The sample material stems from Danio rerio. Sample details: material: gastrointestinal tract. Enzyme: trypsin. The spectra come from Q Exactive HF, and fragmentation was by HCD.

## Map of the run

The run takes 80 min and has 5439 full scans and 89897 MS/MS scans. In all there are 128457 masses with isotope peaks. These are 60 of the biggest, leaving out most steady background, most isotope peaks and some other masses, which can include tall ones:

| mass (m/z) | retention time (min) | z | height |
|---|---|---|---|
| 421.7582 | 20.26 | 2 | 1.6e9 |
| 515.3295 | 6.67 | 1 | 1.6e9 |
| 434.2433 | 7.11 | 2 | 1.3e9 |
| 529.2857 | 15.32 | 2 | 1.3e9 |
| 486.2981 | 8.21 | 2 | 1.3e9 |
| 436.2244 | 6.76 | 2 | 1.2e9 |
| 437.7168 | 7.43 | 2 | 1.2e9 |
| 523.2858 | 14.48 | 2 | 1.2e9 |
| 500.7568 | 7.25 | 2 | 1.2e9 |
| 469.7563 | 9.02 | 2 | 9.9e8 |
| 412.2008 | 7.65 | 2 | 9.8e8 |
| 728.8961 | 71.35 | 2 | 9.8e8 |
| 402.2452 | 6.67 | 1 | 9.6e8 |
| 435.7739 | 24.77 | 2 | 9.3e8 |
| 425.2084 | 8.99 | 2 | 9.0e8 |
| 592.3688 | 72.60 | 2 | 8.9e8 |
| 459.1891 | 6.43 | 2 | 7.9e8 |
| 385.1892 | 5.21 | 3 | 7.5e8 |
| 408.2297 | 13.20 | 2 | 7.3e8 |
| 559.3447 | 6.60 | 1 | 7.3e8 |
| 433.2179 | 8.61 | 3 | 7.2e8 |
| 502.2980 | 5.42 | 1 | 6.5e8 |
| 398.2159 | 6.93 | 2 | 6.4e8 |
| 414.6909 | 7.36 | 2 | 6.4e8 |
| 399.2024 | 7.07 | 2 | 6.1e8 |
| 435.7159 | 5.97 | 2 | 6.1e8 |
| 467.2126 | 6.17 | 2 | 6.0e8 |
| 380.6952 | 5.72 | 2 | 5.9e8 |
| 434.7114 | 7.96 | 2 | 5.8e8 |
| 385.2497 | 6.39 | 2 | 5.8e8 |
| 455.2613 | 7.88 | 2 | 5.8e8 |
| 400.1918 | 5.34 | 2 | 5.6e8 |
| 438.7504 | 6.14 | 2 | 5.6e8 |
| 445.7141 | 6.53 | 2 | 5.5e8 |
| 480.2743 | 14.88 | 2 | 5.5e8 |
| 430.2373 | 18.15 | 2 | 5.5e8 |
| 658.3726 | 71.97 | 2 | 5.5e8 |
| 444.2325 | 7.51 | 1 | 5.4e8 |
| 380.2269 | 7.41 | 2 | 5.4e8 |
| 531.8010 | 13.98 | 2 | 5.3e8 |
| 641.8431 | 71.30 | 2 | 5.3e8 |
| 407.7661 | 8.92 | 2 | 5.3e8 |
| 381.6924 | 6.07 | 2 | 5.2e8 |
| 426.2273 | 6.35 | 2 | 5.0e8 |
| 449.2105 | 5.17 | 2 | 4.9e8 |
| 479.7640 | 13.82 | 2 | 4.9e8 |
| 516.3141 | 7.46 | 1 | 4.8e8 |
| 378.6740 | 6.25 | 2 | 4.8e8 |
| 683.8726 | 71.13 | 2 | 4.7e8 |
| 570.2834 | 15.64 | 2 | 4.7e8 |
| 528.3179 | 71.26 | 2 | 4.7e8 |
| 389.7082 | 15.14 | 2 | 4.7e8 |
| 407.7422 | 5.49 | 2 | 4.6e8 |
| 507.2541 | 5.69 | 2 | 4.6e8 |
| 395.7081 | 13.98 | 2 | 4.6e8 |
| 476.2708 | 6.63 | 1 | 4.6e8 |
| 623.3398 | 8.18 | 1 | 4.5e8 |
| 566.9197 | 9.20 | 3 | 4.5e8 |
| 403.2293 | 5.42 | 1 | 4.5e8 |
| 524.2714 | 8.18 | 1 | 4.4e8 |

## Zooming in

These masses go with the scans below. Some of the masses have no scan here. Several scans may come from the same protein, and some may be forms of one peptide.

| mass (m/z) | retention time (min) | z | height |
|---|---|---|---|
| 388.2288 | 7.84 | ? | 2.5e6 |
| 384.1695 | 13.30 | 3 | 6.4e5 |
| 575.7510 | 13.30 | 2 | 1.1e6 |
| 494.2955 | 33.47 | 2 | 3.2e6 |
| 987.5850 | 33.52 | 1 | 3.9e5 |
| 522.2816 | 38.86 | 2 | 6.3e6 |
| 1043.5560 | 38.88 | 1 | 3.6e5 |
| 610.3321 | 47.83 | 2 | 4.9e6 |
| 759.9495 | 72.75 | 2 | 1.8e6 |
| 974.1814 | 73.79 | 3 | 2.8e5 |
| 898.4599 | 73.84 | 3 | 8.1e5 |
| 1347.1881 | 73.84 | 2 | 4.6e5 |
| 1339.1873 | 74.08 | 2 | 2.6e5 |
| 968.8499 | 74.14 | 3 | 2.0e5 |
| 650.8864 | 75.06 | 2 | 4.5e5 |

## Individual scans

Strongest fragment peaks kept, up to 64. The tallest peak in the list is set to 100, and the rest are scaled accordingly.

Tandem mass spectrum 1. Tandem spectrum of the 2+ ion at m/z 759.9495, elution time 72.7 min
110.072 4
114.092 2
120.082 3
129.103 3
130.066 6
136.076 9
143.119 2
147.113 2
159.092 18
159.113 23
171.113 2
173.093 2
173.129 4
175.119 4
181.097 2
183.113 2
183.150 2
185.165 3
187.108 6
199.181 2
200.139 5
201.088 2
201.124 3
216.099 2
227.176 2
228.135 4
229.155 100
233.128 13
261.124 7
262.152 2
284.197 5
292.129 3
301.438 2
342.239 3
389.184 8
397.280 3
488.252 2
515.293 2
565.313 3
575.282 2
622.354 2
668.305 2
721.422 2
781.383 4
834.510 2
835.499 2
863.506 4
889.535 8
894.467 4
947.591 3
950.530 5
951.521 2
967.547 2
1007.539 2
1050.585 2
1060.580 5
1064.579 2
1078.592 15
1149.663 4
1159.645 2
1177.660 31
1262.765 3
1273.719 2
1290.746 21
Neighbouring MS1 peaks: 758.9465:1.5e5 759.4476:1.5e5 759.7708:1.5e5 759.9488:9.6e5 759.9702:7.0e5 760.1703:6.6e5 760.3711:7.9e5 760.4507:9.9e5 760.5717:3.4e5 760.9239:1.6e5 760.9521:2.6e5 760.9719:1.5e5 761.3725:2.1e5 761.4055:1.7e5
ID: GLILLTDHSQVIPL
Match probability: 0.99
Source protein: Microsomal triglyceride transfer protein large subunit (mttp, A0A0R4IVV0)
Peak labels:
imm H 110.072
y1-H2O 114.092
a2 143.119
b2 171.113
internal LI-CO 199.181
internal QV-CO 200.139
internal SQ 216.099
internal LI 227.176
internal QV 228.135
y2 229.155
b3 284.197
y3 342.239
b4 397.280
b8 863.506
b9 950.530
b10-H2O 1060.580
b10 1078.592
a11 1149.663
b11-H2O 1159.645
b11 1177.660
b12-NH3 1273.719
b12 1290.746

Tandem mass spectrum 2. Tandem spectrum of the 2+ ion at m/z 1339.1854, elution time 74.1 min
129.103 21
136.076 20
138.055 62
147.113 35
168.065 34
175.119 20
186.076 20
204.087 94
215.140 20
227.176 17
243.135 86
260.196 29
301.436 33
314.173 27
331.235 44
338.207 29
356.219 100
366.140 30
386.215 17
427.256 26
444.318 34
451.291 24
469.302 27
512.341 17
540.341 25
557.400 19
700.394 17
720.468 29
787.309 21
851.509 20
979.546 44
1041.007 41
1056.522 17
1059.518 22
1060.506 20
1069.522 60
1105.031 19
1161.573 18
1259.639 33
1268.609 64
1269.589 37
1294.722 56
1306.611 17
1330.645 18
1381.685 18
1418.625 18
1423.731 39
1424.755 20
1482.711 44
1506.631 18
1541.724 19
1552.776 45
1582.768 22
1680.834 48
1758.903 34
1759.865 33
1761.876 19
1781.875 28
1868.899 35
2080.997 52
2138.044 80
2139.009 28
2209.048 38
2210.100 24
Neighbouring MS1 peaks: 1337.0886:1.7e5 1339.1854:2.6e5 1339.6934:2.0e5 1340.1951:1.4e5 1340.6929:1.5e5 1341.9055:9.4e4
ID: ELLLAGPDSTQEESEVQMYLLALK
Match probability: 0.99
Source protein: Microsomal triglyceride transfer protein large subunit (mttp, A0A0R4IVV0)
Peak labels:
y1-H2O 129.103
imm Y 136.076
y1 147.113
a2 215.140
internal LL 227.176
b2 243.135
y2 260.196
y3 331.235
b3-H2O 338.207
b3 356.219
y4 444.318
b4-H2O 451.291
b4 469.302
a5 512.341
b5 540.341
y5 557.400
y6 720.468
y7 851.509
y8 979.546
y18^2+ 1041.007
y19-H2O^2+ 1060.506
y19^2+ 1069.522
y20^2+ 1105.031
y21^2+ 1161.573
y11 1294.722
y12 1423.731
y13 1552.776
y14 1680.834
y15 1781.875
y16 1868.899
y18 2080.997
y19 2138.044
y20 2209.048

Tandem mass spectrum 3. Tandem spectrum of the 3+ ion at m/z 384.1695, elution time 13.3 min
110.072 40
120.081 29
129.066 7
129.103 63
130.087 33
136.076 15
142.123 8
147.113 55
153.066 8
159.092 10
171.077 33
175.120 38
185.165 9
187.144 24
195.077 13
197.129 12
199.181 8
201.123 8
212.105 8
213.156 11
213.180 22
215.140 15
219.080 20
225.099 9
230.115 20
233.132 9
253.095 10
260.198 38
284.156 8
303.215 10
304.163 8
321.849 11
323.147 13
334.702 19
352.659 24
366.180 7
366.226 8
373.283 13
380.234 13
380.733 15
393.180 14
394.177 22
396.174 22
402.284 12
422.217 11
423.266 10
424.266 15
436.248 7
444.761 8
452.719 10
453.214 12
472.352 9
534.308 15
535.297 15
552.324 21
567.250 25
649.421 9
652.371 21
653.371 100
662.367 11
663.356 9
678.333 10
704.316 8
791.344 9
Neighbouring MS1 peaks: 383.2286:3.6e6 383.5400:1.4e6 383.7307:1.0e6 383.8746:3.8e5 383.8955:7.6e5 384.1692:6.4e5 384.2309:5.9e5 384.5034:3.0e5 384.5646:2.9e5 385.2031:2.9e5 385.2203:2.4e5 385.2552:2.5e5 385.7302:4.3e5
ID: DMISHNYDR
Match probability: 0.99
Source protein: Microsomal triglyceride transfer protein large subunit (mttp, A0A0R4IVV0)
Peak labels:
imm H 110.072
imm Y 136.076
y1 175.120
a2 219.080
y5^2+ 352.659
y6^2+ 396.174
y7^2+ 452.719
y3 453.214
y4 567.250
y5 704.316
y6 791.344

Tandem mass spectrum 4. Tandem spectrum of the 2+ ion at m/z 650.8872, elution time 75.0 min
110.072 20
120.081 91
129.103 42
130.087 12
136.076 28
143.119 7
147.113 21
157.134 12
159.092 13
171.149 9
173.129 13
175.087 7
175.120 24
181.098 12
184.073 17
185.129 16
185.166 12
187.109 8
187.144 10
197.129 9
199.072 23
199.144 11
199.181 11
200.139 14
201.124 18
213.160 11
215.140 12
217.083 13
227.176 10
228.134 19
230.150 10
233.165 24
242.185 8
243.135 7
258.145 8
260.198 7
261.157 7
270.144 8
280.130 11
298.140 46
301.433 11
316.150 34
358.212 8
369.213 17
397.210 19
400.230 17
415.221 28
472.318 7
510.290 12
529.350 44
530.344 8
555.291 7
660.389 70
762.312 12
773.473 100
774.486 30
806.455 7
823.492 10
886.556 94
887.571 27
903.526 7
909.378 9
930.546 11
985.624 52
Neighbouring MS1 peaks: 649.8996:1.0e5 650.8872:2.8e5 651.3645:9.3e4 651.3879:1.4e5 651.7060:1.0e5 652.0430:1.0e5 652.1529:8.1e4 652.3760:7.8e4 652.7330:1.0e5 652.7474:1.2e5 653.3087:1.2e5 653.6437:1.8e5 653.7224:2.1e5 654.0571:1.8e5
ID: ESVVIIMGALLR
Match probability: 0.99
Source protein: Microsomal triglyceride transfer protein large subunit (mttp, A0A0R4IVV0)
Peak labels:
internal AL-CO 157.134
internal VV-CO 171.149
y1 175.120
internal AL 185.129
internal VI-CO 185.166
internal SV 187.109
b2-H2O 199.072
internal VV 199.144
internal II-CO 199.181
internal VI 213.160
b2 217.083
internal II 227.176
b3-H2O 298.140
b3 316.150
b4-H2O 397.210
b4 415.221
b5-H2O 510.290
y5 529.350
y6 660.389
y7 773.473
y8 886.556
y9 985.624

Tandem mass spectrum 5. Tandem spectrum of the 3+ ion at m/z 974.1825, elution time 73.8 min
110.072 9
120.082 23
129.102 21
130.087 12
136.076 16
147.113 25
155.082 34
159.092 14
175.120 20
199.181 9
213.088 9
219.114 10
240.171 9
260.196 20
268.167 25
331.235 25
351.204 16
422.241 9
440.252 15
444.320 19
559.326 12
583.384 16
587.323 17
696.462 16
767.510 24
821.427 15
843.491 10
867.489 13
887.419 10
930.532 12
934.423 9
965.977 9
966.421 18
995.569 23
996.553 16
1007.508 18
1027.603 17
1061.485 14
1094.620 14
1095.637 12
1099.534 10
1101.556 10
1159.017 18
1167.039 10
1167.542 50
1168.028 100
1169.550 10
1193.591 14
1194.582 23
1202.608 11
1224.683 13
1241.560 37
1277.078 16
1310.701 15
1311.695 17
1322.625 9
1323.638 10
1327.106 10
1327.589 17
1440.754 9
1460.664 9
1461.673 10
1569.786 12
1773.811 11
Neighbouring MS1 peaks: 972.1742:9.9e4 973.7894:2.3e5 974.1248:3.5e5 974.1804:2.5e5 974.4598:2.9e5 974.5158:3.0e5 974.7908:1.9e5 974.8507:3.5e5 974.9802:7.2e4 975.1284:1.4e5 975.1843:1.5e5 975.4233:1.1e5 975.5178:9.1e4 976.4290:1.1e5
Against scan 2, the neutral mass is about 243.17 Da heavier. Shared peaks include scan 2's y1, y2, y3 and y4.
ID: VKELLLAGPDSTQEESEVQM(ox)YLLALK
Match probability: 0.90
Source protein: Microsomal triglyceride transfer protein large subunit (mttp, A0A0R4IVV0)
Peak labels:
y1-H2O 129.102
y1-NH3 130.087
imm Y 136.076
y1 147.113
y2 260.196
y3 331.235
y4 444.320
b5 583.384
b6 696.462
b7 767.510
y7 867.489
y8 995.569
y9 1094.620
b12 1224.683
y11 1310.701
y11 isotope 1311.695

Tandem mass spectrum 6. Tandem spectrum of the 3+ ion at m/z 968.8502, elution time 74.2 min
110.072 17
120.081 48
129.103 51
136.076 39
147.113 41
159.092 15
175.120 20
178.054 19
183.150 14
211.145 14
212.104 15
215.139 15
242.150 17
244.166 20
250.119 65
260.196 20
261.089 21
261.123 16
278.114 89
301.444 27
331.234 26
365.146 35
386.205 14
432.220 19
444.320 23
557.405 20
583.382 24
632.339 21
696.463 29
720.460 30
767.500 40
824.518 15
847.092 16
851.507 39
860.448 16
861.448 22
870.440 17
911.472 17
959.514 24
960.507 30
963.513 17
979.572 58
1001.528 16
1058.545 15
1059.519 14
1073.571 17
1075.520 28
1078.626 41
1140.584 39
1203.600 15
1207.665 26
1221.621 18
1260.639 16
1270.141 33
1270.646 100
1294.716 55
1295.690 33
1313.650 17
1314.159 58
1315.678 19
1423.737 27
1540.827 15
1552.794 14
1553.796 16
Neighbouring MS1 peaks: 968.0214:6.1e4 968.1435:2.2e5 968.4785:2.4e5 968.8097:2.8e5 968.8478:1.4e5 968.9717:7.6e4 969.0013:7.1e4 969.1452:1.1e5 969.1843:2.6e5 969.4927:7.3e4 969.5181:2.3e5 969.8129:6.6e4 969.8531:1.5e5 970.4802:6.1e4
Relative to scan 5, the neutral mass is about 16.00 Da lighter. Shared peaks include that scan's b5, b6, b7, y1, y2, y3 and y4. Shifted by that mass: scan 5's y7 to 851.507, y8 to 979.572, y9 to 1078.626, y11 to 1294.716.
ID: VKELLLAGPDSTQEESEVQMYLLALK
Match probability: 0.99
Source protein: Microsomal triglyceride transfer protein large subunit (mttp, A0A0R4IVV0)
Peak labels:
y1-H2O 129.103
imm Y 136.076
y1 147.113
b2-NH3 211.145
internal LAG 242.150
y2 260.196
y3 331.234
y4 444.320
y5 557.405
b5 583.382
b6 696.463
y6 720.460
b7 767.500
b8 824.518
y7 851.507
y8 979.572
y9 1078.626
y10 1207.665
y11 1294.716
b24-H2O^2+ 1314.159
y12 1423.737
y13 1552.794
y13 isotope 1553.796

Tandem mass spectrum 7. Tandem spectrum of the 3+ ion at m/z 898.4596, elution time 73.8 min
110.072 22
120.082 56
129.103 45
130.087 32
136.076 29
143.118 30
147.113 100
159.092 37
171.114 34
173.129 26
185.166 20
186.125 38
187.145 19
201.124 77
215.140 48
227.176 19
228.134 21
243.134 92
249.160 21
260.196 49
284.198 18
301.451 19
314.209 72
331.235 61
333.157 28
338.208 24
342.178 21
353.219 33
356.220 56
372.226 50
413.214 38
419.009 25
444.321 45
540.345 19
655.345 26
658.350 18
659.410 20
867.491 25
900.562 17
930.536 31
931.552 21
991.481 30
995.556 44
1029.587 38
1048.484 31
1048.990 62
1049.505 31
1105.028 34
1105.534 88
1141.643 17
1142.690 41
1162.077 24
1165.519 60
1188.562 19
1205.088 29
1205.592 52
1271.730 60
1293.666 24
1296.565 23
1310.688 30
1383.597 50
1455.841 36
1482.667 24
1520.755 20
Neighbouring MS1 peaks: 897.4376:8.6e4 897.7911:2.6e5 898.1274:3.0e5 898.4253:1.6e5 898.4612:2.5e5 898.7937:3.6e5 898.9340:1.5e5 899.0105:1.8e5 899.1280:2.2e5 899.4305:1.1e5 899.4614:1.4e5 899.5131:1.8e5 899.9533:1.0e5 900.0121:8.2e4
Relative to scan 2, this peptide measures about 16.00 Da heavier. The peaks in common include scan 2's b2, b3, b5, y1, y2, y3 and y4. Shifted by that mass, divided by the ion's charge: that scan's y7 to 867.491, y8 to 995.556, y18^2+ to 1048.990.
ID: ELLLAGPDSTQEESEVQM(ox)YLLALK
Match probability: 0.90
Source protein: Microsomal triglyceride transfer protein large subunit (mttp, A0A0R4IVV0)
Peak labels:
y1-H2O 129.103
y1-NH3 130.087
imm Y 136.076
y1 147.113
a2 215.140
b2 243.134
y2 260.196
y3-NH3 314.209
y3 331.235
b3-H2O 338.208
b3 356.220
y4 444.321
b5 540.345
y7 867.491
y17-H2O^2+ 991.481
y8 995.556
y18^2+ 1048.990
y11-NH3 1293.666
y11 1310.688
Another precursor seems to contribute: SLLVSMGMEDVFDPQK [z=2] - b2 201.124, y3 372.226, y10 1165.519, y11 1296.565, y12 1383.597, y13 1482.667

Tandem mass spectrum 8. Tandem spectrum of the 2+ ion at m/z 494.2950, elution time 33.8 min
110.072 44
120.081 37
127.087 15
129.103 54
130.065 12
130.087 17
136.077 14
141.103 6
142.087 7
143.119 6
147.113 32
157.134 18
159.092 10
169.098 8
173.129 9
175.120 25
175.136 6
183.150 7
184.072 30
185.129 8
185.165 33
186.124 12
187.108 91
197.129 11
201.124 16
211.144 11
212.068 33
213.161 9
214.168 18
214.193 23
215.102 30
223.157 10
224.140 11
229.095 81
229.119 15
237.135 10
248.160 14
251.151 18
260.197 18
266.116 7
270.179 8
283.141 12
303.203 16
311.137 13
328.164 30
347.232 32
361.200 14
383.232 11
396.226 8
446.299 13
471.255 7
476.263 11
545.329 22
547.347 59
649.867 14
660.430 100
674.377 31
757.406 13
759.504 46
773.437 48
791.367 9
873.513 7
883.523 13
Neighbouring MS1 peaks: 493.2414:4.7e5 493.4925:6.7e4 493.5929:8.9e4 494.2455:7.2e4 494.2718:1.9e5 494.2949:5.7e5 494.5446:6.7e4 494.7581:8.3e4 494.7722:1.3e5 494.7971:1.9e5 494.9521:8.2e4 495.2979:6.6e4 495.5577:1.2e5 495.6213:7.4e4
ID: NNVLTVSIK
Match probability: 0.99
Source protein: Protein kinase C beta type (prkcbb, Q7SY24)
Peak labels:
y1-H2O 129.103
y1-NH3 130.087
y1 147.113
b2-NH3 212.068
b2 229.095
y2 260.197
b3-NH3 311.137
b3 328.164
y3 347.232
y4 446.299
y5 547.347
y6 660.430
y7 759.504

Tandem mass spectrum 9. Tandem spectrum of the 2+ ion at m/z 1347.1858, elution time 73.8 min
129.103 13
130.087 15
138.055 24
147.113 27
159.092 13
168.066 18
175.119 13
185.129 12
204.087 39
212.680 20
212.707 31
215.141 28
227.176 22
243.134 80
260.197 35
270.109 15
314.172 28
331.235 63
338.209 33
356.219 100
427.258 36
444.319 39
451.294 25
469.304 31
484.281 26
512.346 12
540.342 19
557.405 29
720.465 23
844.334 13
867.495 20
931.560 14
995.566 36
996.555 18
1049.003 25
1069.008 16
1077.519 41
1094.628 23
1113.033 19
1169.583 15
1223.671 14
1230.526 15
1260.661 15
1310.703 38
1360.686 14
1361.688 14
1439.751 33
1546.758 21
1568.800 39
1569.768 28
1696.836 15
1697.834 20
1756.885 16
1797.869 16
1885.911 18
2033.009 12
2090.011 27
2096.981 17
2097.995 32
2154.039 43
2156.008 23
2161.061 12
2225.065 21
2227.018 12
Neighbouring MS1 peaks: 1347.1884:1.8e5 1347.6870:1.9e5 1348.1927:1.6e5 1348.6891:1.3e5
The same neutral mass as scan 7, at another charge and at about the same time. The peaks in common include that scan's y1, y2, y3, y4, y7, y8, y11 and y18^2+.
ID: ELLLAGPDSTQEESEVQM(ox)YLLALK
Match probability: 0.99
Source protein: Microsomal triglyceride transfer protein large subunit (mttp, A0A0R4IVV0)
Peak labels:
y1-H2O 129.103
y1-NH3 130.087
y1 147.113
internal LA 185.129
a2 215.141
internal LL 227.176
b2 243.134
y2 260.197
internal GPD 270.109
y3 331.235
b3-H2O 338.209
b3 356.219
y4 444.319
b4-H2O 451.294
b4 469.304
a5 512.346
b5 540.342
y5 557.405
y6 720.465
y7 867.495
y8-CH4SO 931.560
y8 995.566
y18^2+ 1049.003
y19-NH3^2+ 1069.008
y19^2+ 1077.519
y9 1094.628
y20^2+ 1113.033
y21^2+ 1169.583
y10 1223.671
y11 1310.703
y12 1439.751
y13 1568.800
y14 1696.836
y14 isotope 1697.834
y15 1797.869
y18-CH4SO 2033.009
y18 2096.981
y18 isotope 2097.995
y19 2154.039
y20-CH4SO 2161.061
y20 2225.065

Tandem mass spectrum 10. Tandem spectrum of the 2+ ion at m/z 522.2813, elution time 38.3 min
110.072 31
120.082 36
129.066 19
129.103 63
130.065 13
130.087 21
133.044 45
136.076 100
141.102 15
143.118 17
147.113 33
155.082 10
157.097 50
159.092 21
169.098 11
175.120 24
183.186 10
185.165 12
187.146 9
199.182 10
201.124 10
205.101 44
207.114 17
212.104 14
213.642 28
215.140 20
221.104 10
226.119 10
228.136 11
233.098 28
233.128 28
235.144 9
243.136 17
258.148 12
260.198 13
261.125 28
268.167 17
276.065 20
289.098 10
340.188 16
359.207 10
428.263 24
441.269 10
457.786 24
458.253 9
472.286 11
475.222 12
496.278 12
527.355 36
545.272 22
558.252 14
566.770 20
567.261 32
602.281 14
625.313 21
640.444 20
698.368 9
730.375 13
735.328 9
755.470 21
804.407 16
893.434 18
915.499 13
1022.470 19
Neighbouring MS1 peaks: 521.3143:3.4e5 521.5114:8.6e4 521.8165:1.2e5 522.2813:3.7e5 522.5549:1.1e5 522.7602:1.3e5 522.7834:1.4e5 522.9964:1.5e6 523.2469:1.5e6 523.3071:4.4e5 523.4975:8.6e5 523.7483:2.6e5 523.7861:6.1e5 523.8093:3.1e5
ID: GAC(cam)DLPAVLK
Match probability: 0.90
Source protein: Microsomal triglyceride transfer protein large subunit (mttp, A0A0R4IVV0)
Peak labels:
b2 129.066
y1-H2O 129.103
y1-NH3 130.087
imm C(cam) 133.044
y1 147.113
y2 260.198
b3 289.098
y8^2+ 458.253
y5 527.355
y6 640.444
y7 755.470
y8 915.499

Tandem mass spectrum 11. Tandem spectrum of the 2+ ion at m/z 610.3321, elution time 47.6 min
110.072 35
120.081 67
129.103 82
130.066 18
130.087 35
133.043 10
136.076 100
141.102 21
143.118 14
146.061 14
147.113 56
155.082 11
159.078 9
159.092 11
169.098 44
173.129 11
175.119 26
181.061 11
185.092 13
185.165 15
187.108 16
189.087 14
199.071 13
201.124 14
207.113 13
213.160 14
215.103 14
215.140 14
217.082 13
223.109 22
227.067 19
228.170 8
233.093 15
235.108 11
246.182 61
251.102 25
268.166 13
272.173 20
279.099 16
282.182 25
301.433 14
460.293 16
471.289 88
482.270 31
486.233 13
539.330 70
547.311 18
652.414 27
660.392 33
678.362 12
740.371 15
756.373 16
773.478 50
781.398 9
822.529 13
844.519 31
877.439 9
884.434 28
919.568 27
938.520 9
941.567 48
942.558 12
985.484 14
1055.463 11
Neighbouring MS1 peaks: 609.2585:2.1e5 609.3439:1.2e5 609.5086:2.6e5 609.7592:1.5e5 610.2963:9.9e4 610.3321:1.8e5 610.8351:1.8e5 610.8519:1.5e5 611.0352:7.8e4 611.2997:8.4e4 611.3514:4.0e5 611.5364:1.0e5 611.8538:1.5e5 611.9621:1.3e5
ID: YDPALITAEVK
Match probability: 0.99
Source protein: Microsomal triglyceride transfer protein large subunit (mttp, A0A0R4IVV0)
Peak labels:
y1-H2O 129.103
y1-NH3 130.087
imm Y 136.076
y1 147.113
y2-H2O 228.170
y2 246.182
a2 251.102
b2 279.099
internal PAL 282.182
y9^2+ 471.289
y5 547.311
y6 660.392
y7 773.478
y8 844.519
y9 941.567

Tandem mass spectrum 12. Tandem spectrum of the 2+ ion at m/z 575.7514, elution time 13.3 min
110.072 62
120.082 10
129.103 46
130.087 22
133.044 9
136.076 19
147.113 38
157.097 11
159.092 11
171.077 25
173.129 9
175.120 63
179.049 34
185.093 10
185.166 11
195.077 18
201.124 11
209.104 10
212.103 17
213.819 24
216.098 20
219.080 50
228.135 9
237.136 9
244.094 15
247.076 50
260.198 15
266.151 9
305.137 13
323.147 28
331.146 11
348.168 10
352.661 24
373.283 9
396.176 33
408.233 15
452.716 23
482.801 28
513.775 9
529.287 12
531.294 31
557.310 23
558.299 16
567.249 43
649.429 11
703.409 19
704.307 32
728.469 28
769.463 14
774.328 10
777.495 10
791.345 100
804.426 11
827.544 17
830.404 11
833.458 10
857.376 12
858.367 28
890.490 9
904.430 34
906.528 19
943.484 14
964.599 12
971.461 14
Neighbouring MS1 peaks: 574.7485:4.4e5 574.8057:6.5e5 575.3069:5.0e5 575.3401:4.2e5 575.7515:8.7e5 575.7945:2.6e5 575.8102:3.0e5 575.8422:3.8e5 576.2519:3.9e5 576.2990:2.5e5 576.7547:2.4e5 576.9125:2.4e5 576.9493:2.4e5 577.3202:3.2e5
The same neutral mass as scan 3, at another charge and at about the same time. Recurring here: that scan's y1, y4, y5, y5^2+, y6, y6^2+ and y7^2+.
ID: DMISHNYDR
Match probability: 0.99
Source protein: Microsomal triglyceride transfer protein large subunit (mttp, A0A0R4IVV0)
Peak labels:
imm H 110.072
imm Y 136.076
y1 175.120
a2 219.080
b2 247.076
y5^2+ 352.661
y6^2+ 396.176
y7^2+ 452.716
y4 567.249
y5 704.307
y6 791.345
y7 904.430

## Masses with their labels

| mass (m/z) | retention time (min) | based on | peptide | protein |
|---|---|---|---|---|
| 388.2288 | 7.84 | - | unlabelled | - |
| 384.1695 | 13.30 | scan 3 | DMISHNYDR | mttp |
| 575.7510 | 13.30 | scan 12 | DMISHNYDR | mttp |
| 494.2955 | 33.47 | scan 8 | NNVLTVSIK | prkcbb |
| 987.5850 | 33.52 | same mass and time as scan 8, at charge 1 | NNVLTVSIK | prkcbb |
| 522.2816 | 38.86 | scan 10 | GAC(cam)DLPAVLK | mttp |
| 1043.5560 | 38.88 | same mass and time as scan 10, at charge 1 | GAC(cam)DLPAVLK | mttp |
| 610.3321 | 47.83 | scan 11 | YDPALITAEVK | mttp |
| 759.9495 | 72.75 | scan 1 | GLILLTDHSQVIPL | mttp |
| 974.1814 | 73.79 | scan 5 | VKELLLAGPDSTQEESEVQM(ox)YLLALK | mttp |
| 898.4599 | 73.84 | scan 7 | ELLLAGPDSTQEESEVQM(ox)YLLALK | mttp |
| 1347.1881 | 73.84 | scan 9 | ELLLAGPDSTQEESEVQM(ox)YLLALK | mttp |
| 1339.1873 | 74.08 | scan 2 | ELLLAGPDSTQEESEVQMYLLALK | mttp |
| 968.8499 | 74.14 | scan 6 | VKELLLAGPDSTQEESEVQMYLLALK | mttp |
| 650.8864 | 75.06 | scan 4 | ESVVIIMGALLR | mttp |

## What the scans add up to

- Scans 1, 2, 3, 4, 5, 6, 7, 9, 10, 11 and 12: 7 peptides of Microsomal triglyceride transfer protein large subunit (mttp, A0A0R4IVV0). These scans cover residues 424-435, 441-476, 509-519, 597-605 and 728-741 of its 884 residues.